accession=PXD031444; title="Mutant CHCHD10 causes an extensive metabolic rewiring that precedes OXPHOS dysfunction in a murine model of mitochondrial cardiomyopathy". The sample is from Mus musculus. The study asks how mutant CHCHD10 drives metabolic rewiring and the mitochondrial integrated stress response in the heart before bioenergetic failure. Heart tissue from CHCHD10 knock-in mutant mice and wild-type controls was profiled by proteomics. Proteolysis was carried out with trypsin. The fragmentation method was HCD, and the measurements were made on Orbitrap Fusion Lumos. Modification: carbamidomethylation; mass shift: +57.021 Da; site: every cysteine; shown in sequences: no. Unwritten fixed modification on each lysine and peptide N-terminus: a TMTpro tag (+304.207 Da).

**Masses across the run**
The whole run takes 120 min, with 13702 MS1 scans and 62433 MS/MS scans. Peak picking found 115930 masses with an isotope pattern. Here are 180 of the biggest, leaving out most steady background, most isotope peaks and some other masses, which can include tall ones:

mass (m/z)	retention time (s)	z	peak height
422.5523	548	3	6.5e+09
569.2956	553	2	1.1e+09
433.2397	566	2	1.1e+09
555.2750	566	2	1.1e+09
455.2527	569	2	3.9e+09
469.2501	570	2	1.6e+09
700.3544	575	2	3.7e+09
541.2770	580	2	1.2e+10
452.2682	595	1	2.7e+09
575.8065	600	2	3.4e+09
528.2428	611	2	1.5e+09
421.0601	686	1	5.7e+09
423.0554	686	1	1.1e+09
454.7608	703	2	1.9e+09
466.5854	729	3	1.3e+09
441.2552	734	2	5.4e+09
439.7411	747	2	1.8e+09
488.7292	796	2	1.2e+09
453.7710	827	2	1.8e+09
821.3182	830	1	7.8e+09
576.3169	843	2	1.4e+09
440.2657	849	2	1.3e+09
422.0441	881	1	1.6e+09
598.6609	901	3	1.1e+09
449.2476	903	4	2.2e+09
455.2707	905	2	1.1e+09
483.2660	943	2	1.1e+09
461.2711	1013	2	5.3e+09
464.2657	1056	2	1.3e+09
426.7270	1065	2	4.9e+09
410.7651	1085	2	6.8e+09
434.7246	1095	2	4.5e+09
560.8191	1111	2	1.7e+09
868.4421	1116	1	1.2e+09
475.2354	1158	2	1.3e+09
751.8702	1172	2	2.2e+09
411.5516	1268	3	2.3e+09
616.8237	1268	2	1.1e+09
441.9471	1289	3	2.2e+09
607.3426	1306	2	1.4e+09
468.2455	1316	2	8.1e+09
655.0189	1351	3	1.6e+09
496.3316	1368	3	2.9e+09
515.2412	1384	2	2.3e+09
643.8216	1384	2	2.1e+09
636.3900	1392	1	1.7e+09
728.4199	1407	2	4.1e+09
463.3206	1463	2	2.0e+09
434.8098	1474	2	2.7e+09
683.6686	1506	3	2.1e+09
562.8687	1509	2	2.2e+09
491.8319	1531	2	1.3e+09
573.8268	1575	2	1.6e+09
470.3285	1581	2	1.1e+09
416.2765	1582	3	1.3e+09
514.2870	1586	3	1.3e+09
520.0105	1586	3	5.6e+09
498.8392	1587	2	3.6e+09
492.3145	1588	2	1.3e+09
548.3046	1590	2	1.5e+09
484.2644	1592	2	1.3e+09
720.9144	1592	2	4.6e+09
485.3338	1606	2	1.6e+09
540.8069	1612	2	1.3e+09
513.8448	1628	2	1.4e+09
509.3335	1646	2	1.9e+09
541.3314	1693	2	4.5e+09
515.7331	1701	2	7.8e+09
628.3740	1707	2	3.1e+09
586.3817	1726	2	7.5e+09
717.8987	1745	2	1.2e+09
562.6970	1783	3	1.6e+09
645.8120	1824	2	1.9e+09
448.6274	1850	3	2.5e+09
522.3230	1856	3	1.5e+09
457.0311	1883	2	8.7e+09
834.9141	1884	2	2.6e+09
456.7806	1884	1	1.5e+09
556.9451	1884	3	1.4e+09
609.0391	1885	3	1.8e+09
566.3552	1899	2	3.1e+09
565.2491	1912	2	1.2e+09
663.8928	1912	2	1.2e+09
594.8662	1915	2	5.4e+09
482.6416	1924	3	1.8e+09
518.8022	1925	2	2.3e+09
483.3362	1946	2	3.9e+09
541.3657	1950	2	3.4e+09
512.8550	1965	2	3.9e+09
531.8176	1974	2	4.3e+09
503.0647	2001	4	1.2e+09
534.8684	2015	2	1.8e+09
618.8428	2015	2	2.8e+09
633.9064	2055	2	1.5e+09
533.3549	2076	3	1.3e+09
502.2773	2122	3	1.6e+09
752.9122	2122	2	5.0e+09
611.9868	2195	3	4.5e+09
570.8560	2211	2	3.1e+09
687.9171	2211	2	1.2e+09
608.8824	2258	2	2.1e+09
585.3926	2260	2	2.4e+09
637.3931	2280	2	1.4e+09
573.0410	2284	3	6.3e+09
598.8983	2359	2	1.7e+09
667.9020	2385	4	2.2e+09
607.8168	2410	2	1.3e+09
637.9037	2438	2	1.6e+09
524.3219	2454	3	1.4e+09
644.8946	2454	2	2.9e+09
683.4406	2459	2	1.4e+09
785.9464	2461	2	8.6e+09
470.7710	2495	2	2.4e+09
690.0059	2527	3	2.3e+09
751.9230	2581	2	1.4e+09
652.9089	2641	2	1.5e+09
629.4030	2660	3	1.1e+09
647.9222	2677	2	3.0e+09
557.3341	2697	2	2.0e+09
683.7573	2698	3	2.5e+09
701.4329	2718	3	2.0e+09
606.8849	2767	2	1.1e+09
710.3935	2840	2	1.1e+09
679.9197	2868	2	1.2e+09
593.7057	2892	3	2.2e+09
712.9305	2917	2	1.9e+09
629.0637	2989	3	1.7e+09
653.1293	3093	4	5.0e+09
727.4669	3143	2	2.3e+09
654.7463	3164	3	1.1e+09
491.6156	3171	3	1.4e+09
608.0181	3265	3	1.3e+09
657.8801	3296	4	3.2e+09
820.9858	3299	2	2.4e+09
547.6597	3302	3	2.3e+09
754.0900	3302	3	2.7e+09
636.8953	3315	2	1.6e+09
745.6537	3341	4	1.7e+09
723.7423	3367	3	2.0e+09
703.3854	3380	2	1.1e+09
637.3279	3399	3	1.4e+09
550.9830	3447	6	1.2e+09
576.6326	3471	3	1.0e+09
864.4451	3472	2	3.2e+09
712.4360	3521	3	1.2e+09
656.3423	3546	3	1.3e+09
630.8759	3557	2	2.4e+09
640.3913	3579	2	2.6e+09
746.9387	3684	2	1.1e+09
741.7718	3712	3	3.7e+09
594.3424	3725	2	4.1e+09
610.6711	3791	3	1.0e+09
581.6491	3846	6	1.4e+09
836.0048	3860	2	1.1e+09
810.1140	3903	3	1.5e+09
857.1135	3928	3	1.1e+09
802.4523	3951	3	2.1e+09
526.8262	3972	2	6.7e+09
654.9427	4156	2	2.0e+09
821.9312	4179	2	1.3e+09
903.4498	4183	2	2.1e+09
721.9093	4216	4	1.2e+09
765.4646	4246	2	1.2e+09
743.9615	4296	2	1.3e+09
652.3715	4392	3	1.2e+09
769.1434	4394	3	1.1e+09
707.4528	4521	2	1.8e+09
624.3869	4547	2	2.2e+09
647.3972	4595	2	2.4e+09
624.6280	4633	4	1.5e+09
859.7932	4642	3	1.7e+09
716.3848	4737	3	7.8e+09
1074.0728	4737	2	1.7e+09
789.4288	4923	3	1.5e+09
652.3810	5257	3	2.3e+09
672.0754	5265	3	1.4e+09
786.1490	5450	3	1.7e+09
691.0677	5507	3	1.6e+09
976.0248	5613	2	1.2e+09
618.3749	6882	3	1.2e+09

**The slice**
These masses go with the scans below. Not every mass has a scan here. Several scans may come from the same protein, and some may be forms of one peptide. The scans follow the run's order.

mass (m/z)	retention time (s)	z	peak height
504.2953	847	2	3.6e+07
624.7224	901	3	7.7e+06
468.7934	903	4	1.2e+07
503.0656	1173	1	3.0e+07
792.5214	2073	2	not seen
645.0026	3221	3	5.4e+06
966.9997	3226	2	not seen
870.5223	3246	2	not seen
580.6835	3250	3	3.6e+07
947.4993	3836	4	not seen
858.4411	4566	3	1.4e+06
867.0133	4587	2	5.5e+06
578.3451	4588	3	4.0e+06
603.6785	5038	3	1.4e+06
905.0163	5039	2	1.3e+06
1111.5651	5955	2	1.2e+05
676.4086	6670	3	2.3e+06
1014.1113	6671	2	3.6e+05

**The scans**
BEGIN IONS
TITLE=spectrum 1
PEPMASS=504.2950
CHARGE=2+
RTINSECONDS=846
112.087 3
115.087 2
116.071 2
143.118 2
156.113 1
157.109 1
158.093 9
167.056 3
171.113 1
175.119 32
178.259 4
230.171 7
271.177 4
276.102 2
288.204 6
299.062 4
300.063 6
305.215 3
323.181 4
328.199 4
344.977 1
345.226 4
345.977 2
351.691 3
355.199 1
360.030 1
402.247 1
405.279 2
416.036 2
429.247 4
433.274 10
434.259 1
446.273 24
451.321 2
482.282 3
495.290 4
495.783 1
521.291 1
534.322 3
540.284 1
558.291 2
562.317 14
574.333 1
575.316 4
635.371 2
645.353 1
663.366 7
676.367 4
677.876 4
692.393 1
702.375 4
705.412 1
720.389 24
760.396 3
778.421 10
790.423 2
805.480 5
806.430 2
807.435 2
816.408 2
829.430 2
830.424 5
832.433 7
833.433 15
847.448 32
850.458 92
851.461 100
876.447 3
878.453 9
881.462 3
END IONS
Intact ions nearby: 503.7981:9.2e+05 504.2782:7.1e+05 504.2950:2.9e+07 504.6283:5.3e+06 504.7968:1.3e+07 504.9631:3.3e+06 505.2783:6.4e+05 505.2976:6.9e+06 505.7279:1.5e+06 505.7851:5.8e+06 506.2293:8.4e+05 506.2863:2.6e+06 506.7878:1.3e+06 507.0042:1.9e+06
Peptide candidates:
  EGATGLR, probability 65%
Fragment annotation: {"y1": 175.119, "y4": 446.273, "b5": 720.389, "b3": 562.317, "y1-17": 158.093, "b4": 663.366, "y2": 288.204, "y2-17": 271.177, "y3-17": 328.199, "b5-18": 702.375, "parent-18^2": 495.290, "y3": 345.226, "y4-17": 429.247, "a3": 534.322, "cleaved tag": 305.215, "Imm-R-17": 112.087, "a4": 635.371, "parent-17^2": 495.783, "y6": 574.333, "y1-18": 157.109, "b4-18": 645.353, "b1": 434.259, "a5": 692.393}

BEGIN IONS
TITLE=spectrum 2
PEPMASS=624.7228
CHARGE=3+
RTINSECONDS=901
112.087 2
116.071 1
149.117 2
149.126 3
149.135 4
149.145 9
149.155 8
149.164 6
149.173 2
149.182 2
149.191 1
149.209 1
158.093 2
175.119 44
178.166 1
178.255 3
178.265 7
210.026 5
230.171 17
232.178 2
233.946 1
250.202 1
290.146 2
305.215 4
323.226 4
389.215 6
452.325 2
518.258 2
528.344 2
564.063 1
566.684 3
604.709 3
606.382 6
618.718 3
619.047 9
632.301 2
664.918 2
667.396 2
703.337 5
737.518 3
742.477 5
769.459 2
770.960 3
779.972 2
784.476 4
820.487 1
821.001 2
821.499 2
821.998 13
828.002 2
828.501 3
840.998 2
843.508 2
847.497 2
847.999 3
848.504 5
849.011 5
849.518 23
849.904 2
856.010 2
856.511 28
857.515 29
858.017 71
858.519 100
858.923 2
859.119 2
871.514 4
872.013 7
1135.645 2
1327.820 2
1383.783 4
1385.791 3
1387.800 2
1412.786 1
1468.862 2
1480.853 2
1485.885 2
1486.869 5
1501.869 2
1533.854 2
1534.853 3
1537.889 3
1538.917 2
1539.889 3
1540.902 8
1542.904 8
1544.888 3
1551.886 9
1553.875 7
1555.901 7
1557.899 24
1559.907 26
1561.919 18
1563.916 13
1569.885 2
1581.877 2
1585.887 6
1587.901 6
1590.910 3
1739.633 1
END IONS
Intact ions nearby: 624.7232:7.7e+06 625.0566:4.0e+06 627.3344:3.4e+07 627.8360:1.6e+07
Peptide candidates:
  KKANEVDR, probability 99%
Fragment annotation: {"y1": 175.119, "b7^2": 849.518, "parent-17^3": 619.047, "y3": 389.215, "b5^2": 742.477, "y6": 703.337, "cleaved tag": 305.215, "parent-18^3": 618.718, "b1": 737.518, "y1-17": 158.093, "y7": 1135.645, "y2": 290.146, "y5": 632.301, "Imm-R-17": 112.087, "y4": 518.258}

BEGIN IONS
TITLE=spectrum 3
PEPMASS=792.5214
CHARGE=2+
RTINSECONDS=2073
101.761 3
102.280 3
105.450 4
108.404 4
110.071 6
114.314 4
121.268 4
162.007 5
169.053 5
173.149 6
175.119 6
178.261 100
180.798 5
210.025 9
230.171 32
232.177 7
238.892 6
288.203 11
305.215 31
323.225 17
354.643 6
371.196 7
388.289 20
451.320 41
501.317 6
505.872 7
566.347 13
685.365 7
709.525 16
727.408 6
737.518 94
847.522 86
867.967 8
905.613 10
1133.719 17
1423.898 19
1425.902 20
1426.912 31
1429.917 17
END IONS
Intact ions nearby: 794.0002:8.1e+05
Peptide candidates: no peptide assigned

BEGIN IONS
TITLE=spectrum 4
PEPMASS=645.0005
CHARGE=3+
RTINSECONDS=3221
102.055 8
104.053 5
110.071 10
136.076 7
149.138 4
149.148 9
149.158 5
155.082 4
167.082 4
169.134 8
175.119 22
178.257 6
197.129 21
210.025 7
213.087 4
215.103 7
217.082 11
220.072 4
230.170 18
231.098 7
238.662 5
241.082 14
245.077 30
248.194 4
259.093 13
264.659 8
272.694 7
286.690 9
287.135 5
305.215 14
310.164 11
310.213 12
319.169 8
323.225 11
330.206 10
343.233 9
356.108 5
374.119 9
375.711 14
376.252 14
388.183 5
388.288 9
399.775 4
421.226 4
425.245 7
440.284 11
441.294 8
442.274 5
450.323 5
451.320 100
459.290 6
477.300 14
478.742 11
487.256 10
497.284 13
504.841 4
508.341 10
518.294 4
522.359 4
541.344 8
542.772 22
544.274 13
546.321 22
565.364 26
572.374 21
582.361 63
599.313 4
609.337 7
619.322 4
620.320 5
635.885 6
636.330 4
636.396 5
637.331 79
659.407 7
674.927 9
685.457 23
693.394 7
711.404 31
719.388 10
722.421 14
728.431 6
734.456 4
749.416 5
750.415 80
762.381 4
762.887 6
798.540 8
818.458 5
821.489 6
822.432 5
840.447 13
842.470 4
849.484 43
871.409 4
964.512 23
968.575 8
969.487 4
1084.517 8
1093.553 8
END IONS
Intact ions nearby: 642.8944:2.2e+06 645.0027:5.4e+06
Peptide candidates:
  ATCLVDEEEMK, probability 99%
Fragment annotation: {"y1": 451.320, "b4": 750.415, "b3": 637.331, "y2": 582.361, "b5": 849.484, "y3": 711.404, "internal DE": 245.077, "b6": 964.512, "b1": 376.252, "a4": 722.421, "b2": 477.300, "cleaved tag": 305.215, "internal EE-18": 241.082, "internal EE": 259.093, "y4": 840.447, "internal DE-28": 217.082, "internal DEE": 374.119, "y6": 1084.517, "b7": 1093.553, "Imm-E": 102.055, "y3-18": 693.394, "internal EE-28": 231.098, "a3": 609.337, "internal VD": 215.103, "b2-18": 459.290, "a5": 821.489, "internal DEE-18": 356.108, "y4-18": 822.432, "Imm-M": 104.053, "b3-18": 619.322, "y5": 969.487}

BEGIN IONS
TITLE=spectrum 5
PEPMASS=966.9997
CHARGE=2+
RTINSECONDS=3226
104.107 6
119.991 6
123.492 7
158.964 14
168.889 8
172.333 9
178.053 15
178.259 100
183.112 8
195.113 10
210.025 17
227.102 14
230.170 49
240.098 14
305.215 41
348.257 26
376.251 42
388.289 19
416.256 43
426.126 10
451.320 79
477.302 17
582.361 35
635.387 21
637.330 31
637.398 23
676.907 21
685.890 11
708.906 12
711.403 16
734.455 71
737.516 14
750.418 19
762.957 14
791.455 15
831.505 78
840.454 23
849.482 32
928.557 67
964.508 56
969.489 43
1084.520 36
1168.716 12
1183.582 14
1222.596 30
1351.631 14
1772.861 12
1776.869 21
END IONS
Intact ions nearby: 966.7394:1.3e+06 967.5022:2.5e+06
Same neutral mass as scan 4, in a different charge state and at about the same time. The peaks in common include scan 4's b5, b6, y1, y2, y3, y4, y5 and y6.
Peptide candidates:
  ATCLVDEEEMK, probability 99%
Fragment annotation: {"y1": 451.320, "b6": 964.508, "y5": 969.489, "b1": 376.251, "cleaved tag": 305.215, "y6": 1084.520, "y2": 582.361, "b5": 849.482, "b3": 637.330, "b8": 1222.596, "a1": 348.257, "y4": 840.454, "b4": 750.418, "b2": 477.302, "y3": 711.403, "y7": 1183.582, "b9": 1351.631}

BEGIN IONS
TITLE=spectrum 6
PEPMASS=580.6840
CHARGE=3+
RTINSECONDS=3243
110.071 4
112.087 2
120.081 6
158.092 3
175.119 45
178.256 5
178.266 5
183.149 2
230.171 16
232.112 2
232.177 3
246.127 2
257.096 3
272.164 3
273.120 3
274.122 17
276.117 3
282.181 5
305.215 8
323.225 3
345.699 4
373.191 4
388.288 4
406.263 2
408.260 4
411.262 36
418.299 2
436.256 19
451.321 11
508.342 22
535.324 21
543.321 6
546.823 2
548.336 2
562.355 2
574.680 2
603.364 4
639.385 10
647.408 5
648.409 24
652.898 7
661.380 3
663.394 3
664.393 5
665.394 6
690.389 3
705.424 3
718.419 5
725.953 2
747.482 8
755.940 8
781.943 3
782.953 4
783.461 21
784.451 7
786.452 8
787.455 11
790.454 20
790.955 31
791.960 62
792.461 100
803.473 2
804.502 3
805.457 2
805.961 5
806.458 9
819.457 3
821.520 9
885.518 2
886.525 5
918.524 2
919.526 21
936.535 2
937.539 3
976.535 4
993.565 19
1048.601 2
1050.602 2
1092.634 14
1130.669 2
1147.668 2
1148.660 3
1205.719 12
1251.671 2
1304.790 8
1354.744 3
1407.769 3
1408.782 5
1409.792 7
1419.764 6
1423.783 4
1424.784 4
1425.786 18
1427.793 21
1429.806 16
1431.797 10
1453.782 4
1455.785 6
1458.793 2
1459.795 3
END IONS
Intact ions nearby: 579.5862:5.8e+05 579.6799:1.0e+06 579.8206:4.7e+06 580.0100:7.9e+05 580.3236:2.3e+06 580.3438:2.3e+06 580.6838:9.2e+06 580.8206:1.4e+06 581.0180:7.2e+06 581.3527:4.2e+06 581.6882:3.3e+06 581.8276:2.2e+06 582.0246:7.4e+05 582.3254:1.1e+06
Peptide candidates:
  MVLVGDVKDR, probability 99%
Fragment annotation: {"y1": 175.119, "y4^2": 411.262, "b3": 648.409, "b9^2": 783.461, "b2": 535.324, "b6": 919.526, "y6": 993.565, "b1": 436.256, "y7": 1092.634, "y8": 1205.719, "y4": 821.520, "cleaved tag": 305.215, "y9": 1304.790, "b4": 747.482, "y9^2": 652.898, "internal DVK": 647.408, "y6-17": 976.535, "y8^2": 603.364, "a1": 408.260, "y3-17": 705.424, "b5": 804.502, "y1-17": 158.092, "y2-17": 273.120, "y7^2": 546.823, "parent-18^3": 574.680, "Imm-R-17": 112.087, "b8^2": 725.953}

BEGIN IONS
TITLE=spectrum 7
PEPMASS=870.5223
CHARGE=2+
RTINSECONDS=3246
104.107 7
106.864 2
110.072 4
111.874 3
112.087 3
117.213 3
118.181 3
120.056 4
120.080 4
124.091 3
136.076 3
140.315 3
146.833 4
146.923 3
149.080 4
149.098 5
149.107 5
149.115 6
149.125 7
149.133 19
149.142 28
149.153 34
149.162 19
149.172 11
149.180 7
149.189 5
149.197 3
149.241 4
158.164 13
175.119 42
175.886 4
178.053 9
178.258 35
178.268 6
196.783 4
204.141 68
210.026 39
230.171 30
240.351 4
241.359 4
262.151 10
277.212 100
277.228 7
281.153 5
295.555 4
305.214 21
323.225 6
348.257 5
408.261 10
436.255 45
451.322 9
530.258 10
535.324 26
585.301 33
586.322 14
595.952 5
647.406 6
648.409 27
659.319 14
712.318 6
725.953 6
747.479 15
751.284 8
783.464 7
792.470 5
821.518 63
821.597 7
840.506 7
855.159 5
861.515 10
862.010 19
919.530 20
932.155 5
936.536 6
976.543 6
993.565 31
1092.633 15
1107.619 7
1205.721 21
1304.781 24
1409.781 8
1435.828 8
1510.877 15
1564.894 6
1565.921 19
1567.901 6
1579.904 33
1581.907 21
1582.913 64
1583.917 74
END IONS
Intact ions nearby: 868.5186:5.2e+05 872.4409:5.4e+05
Same neutral mass as scan 6, at another charge and at about the same time. The peaks in common include scan 6's b8^2, b9^2, y1, y4, y6, y7, y8 and y9.
Peptide candidates:
  MVLVGDVKDR, probability 99%
Fragment annotation: {"y4": 821.518, "b1": 436.255, "y1": 175.119, "y6": 993.565, "b3": 648.409, "b2": 535.324, "y9": 1304.781, "y8": 1205.721, "cleaved tag": 305.214, "b6": 919.530, "parent-17^2": 862.010, "b9": 1565.921, "y7": 1092.633, "b4": 747.479, "a1": 408.261, "parent-18^2": 861.515, "b9^2": 783.464, "internal DVK": 647.406, "y6-17": 976.543, "y5": 936.536, "b8^2": 725.953, "Imm-R-17": 112.087}

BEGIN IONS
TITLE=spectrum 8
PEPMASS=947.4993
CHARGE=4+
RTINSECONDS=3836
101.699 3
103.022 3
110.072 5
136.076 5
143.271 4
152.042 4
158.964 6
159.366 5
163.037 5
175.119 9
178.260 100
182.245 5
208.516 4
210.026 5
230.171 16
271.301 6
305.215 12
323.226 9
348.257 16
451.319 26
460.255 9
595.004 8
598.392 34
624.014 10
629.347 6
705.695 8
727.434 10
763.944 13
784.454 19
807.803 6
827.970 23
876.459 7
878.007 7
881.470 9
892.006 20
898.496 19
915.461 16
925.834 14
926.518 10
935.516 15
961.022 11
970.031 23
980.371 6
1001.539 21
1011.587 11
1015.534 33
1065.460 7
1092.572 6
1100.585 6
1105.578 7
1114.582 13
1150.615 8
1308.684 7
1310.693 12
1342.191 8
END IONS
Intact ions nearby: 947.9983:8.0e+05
Peptide candidates:
  GHVLFRPTVSQQQSCPTCSTSLLNGEFK, probability 90%
Fragment annotation: {"y2": 598.392, "b15^2": 1015.534, "y1": 451.319, "b12^2": 827.970, "b13^2": 892.006, "y4": 784.454, "y5": 898.496, "b14^2": 935.516, "b11^2": 763.944, "b17^2": 1114.582, "cleaved tag": 305.215, "y6": 1011.587, "y3": 727.434, "b14-18^2": 926.518, "b14^3": 624.014, "y5-17": 881.470, "b13^3": 595.004, "b17-18^2": 1105.578, "Imm-H": 110.072}

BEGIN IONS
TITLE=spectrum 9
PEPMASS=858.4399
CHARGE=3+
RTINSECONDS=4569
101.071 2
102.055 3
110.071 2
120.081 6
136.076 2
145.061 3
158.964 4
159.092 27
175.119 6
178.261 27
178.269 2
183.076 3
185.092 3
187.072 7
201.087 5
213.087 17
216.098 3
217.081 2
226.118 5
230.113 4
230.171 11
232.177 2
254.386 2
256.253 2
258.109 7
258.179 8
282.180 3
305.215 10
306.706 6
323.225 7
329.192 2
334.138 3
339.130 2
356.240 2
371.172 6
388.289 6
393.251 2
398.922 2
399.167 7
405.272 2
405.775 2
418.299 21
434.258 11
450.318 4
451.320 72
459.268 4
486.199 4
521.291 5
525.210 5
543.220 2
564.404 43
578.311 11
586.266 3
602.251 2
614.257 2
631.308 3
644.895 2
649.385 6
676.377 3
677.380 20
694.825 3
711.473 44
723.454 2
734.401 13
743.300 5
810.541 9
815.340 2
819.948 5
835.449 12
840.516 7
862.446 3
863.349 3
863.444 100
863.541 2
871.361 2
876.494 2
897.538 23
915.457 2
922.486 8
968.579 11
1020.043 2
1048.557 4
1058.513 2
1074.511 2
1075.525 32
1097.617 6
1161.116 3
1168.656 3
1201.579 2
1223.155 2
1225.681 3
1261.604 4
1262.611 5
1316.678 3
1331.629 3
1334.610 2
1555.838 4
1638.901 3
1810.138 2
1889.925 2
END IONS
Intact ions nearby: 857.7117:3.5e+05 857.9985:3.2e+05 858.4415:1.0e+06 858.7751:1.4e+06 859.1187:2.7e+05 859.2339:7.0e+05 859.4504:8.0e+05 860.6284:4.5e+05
Peptide candidates:
  ESGVGEPDWSGAEAGEFLK, probability 99%
Fragment annotation: {"b6": 863.444, "y1": 451.320, "y3": 711.473, "y2": 564.404, "b8": 1075.525, "Imm-W": 159.092, "y5": 897.538, "b4": 677.380, "internal PD": 213.087, "b5": 734.401, "a6": 835.449, "b1": 434.258, "y6": 968.579, "b3": 578.311, "cleaved tag": 305.215, "internal GE": 187.072, "internal PDW": 399.167, "internal GAE": 258.109, "y4": 840.516, "Imm-F": 120.081, "a4": 649.385, "y7": 1097.617, "b9+i": 1262.611, "b2": 521.291, "internal AE": 201.087, "internal PDWS": 486.199, "b9": 1261.604, "y9": 1225.681, "internal SGA": 216.098, "y8": 1168.656, "Imm-E": 102.055, "internal GEF": 334.138, "internal SG": 145.061, "internal AE-18": 183.076, "internal PD-28": 185.092, "internal PDWSG": 543.220, "y3^2": 356.240, "internal PDWSGA": 614.257}

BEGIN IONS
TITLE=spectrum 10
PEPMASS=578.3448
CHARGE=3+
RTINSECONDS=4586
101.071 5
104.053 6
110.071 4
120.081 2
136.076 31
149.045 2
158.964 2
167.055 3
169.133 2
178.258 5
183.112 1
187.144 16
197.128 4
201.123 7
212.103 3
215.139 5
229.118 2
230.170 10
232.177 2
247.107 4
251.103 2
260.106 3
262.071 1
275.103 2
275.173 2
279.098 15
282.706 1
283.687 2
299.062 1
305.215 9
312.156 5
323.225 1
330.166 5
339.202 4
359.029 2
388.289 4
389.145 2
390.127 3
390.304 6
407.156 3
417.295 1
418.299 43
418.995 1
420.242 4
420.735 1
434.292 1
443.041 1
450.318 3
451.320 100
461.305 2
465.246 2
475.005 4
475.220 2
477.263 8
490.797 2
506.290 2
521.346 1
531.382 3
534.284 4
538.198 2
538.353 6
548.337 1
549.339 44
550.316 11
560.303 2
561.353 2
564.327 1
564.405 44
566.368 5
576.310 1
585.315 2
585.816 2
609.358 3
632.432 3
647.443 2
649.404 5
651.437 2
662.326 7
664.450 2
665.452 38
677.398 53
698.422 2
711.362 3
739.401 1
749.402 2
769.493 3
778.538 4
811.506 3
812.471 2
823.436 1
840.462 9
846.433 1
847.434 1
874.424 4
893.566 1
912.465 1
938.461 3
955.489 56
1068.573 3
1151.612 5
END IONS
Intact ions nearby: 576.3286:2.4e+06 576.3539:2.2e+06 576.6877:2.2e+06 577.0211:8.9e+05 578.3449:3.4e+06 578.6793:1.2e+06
Peptide candidates:
  LMQYDITIK, probability 99%
Fragment annotation: {"y1": 451.320, "b5": 955.489, "b3": 677.398, "b2": 549.339, "y2": 564.405, "b1": 418.299, "y3": 665.452, "Imm-Y": 136.076, "internal IT-28": 187.144, "internal YD": 279.098, "cleaved tag": 305.215, "b4": 840.462, "internal DI-28": 201.123, "a1": 390.304, "Imm-M": 104.053, "internal DIT-18": 312.156, "b7-18": 1151.612, "internal IT": 215.139, "Imm-Q": 101.071, "internal DIT": 330.166, "a3": 649.404, "y4": 778.538, "internal IT-18": 197.128, "internal QYD": 407.156, "b6": 1068.573, "internal MQ": 260.106, "b5-17": 938.461, "a4": 812.471, "internal YD-28": 251.103, "internal DI": 229.118, "y3-18": 647.443, "internal MQYD": 538.198, "b4-17": 823.436, "y1-17": 434.292, "y5": 893.566, "a2": 521.346, "y2^2": 282.706}

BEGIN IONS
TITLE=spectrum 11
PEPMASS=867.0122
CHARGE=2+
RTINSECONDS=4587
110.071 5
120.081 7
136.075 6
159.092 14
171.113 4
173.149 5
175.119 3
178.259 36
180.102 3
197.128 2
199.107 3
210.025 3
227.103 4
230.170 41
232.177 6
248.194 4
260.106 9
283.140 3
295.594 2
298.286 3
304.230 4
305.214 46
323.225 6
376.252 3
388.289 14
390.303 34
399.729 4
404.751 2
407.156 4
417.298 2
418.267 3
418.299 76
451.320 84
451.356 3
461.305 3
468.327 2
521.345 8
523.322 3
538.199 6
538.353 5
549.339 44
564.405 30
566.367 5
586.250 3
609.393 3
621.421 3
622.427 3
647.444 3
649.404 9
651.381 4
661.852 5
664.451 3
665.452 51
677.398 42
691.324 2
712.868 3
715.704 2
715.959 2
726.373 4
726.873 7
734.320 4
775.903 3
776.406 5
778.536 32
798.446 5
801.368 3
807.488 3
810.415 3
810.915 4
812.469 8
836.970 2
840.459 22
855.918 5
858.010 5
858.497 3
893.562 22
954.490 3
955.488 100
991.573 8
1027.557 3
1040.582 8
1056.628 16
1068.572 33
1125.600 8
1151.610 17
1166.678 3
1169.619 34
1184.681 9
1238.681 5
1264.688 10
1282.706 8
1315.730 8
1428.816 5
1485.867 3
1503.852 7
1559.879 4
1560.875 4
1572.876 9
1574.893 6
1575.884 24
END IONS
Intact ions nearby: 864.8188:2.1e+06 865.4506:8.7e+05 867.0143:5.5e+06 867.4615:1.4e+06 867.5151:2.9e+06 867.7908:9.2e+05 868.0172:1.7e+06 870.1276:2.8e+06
Same neutral mass as scan 10, at another charge and at about the same time. The peaks in common include that scan's b4, b5, b6, y1, y2, y3, y4 and y5.
Peptide candidates:
  LMQYDITIK, probability 99%
Fragment annotation: {"b5": 955.488, "y1": 451.320, "b1": 418.299, "y3": 665.452, "cleaved tag": 305.214, "b2": 549.339, "b3": 677.398, "b7": 1169.619, "a1": 390.303, "b6": 1068.572, "y4": 778.536, "y2": 564.405, "y5": 893.562, "b4": 840.459, "b7-18": 1151.610, "y6": 1056.628, "b8-18": 1264.688, "y7": 1184.681, "a3": 649.404, "internal MQ": 260.106, "y8": 1315.730, "b8": 1282.706, "a4": 812.469, "a6": 1040.582, "a2": 521.345, "internal MQYD": 538.199, "Imm-Y": 136.075, "parent-18^2": 858.010, "internal QYD": 407.156, "y7-18": 1166.678, "parent-17^2": 858.497, "y3-18": 647.444}

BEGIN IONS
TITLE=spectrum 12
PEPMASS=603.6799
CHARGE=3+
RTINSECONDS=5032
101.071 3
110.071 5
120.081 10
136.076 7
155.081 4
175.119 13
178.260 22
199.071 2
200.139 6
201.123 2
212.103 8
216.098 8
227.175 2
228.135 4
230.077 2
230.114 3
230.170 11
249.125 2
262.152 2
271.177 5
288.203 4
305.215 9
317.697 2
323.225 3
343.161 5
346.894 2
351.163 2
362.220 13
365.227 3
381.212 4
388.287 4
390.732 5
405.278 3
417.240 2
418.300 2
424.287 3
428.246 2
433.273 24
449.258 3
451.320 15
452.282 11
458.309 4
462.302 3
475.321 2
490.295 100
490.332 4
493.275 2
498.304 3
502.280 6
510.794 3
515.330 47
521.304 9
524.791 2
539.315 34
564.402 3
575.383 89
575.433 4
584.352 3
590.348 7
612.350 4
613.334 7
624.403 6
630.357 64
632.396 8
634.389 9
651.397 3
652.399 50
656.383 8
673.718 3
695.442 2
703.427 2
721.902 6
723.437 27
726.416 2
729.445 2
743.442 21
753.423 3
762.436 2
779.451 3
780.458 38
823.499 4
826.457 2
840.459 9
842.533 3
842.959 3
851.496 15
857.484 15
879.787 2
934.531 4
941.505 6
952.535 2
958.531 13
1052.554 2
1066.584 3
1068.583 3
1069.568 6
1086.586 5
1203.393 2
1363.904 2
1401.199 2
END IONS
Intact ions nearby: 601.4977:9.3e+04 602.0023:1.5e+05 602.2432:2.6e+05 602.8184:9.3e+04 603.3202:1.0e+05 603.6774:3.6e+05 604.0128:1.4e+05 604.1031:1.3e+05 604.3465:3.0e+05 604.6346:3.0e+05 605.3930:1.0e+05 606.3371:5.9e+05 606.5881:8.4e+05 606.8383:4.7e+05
Peptide candidates:
  FSLAGATNLN[+0.9840]GGLLR, probability 99%
Fragment annotation: {"y6": 630.357, "b3": 652.399, "y5": 515.330, "b5": 780.458, "b2": 539.315, "b4": 723.437, "y7": 743.442, "y8": 857.484, "b6": 851.496, "y1": 175.119, "y9": 958.531, "b1": 452.282, "Imm-F": 120.081, "cleaved tag": 305.215, "b2-18": 521.304, "y8-17": 840.459, "b3-18": 634.389, "internal TN": 216.098, "internal GAT-18": 212.103, "y6-17": 613.334, "internal NL-28": 200.139, "a3": 624.403, "y9-17": 941.505, "y11-17": 1069.568, "y11": 1086.586, "y2-17": 271.177, "internal NLN[+0.9840]": 343.161, "a6": 823.499, "y4": 458.309, "internal NL": 228.135, "b7-18": 934.531, "y2": 288.203, "internal GAT": 230.114, "b8": 1066.584, "y5-17": 498.304, "y11-18": 1068.583, "a1": 424.287, "b7": 952.535, "internal N[+0.9840]GG": 230.077, "a4": 695.442, "y7-17": 726.416, "internal SL": 201.123, "internal LL": 227.175}

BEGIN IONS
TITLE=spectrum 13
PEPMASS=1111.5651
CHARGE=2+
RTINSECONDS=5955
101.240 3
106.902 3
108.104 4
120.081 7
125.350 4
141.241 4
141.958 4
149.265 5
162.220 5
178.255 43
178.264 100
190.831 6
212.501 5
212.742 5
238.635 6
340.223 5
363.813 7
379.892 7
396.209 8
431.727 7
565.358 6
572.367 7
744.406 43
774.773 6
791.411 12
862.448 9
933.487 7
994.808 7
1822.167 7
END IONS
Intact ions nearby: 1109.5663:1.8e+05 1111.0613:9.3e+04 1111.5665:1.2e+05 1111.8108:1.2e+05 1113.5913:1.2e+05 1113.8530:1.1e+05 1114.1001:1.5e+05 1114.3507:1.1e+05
Peptide candidates: unassigned

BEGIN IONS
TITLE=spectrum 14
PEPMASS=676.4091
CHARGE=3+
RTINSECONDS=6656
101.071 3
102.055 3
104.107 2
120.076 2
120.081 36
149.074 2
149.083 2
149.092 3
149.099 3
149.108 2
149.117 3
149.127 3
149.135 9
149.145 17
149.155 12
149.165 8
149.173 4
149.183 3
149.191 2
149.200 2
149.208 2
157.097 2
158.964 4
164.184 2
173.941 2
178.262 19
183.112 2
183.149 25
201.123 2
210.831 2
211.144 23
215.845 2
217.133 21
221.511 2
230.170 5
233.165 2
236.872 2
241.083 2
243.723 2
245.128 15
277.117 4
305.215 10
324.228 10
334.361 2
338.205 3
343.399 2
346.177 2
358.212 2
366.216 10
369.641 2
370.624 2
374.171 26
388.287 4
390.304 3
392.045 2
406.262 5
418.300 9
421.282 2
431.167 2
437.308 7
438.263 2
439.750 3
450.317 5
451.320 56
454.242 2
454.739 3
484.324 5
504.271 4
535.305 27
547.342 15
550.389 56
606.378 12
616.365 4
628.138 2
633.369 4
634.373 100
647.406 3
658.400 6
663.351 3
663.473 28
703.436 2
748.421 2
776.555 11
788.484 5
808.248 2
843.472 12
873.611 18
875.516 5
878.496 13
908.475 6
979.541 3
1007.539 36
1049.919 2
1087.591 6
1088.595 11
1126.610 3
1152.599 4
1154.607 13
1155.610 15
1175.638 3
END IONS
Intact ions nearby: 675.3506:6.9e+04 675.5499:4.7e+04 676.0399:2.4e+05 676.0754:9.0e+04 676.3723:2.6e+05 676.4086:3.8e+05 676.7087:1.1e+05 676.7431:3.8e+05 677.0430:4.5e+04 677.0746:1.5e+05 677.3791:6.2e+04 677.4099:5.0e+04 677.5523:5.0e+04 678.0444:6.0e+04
Peptide candidates:
  TEVPFEFPLLVK, probability 99%
Fragment annotation: {"b3": 634.373, "y2": 550.389, "y1": 451.320, "Imm-F": 120.081, "b6": 1007.539, "y3": 663.473, "b2": 535.305, "internal PFE": 374.171, "internal PL-28": 183.149, "internal PL": 211.144, "internal PF-28": 217.133, "y5": 873.611, "b7+i": 1155.610, "internal PF": 245.128, "b7": 1154.607, "b5": 878.496, "a3": 606.378, "y4": 776.555, "cleaved tag": 305.215, "internal PLL": 324.228, "y5^2": 437.308, "b1": 406.262, "internal FE": 277.117, "b3-18": 616.365, "Imm-E": 102.055, "a7": 1126.610, "a6": 979.541, "internal FPL": 358.212}

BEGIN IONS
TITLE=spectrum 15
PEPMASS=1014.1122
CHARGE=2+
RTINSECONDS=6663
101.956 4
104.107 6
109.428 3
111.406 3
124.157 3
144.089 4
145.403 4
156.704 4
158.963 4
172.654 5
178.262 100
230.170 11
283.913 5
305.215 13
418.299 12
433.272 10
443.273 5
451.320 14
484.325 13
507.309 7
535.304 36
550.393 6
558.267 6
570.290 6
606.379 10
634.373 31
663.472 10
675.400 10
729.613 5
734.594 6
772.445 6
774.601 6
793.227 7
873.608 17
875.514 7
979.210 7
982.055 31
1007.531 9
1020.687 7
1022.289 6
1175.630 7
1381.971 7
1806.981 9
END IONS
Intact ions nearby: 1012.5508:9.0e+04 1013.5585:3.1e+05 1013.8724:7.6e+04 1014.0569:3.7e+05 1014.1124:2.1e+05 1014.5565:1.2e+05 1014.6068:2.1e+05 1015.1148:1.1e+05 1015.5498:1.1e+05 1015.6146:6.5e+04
Same neutral mass as scan 14, in a different charge state and at about the same time. Shared peaks include that scan's b2, b3, b6, y1, y2, y3 and y5.
Peptide candidates:
  TEVPFEFPLLVK, probability 99%
Fragment annotation: {"b2": 535.304, "b3": 634.373, "y5": 873.608, "y1": 451.320, "cleaved tag": 305.215, "a3": 606.379, "y3": 663.472, "b6": 1007.531, "y6": 1020.687, "a2": 507.309, "y2": 550.393}

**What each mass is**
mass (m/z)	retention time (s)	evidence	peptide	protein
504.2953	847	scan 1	EGATGLR (uncertain)	Itih1, if the peptide is right
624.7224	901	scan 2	KKANEVDR	Prps1 (or a close relative)
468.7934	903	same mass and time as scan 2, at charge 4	KKANEVDR	Prps1 (or a close relative)
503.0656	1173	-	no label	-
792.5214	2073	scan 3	no label	-
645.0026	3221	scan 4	ATCLVDEEEMK	Itih1
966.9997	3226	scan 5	ATCLVDEEEMK	Itih1
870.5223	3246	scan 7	MVLVGDVKDR	Prps1 (or a close relative)
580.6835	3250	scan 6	MVLVGDVKDR	Prps1 (or a close relative)
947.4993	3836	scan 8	GHVLFRPTVSQQQSCPTCSTSLLNGEFK	Itih1
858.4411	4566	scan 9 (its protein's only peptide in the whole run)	ESGVGEPDWSGAEAGEFLK	Tnks1bp1 (rests on one peptide)
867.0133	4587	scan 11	LMQYDITIK	Itih1
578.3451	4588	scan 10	LMQYDITIK	Itih1
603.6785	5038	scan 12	FSLAGATNLN[+0.9840]GGLLR	Itih1
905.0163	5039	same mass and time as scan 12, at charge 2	FSLAGATNLN[+0.9840]GGLLR	Itih1
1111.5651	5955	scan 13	no label	-
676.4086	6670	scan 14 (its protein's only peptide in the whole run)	TEVPFEFPLLVK	Vps26c (rests on one peptide)
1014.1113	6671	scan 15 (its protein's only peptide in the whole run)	TEVPFEFPLLVK	Vps26c (rests on one peptide)

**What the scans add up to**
- Scans 2, 6 and 7: 2 peptides of Ribose-phosphate pyrophosphokinase 1 (Prps1, Q9D7G0). These scans cover residues 197-214 of its 318 residues. Each could also come from a close relative.
- Scans 4, 5, 8, 10, 11 and 12: 4 peptides of Inter-alpha-trypsin inhibitor heavy chain H1 (Itih1, Q61702). These scans cover residues 169-177, 227-254, 359-373 and 535-545 of its 907 residues. Scan 1 may belong here too.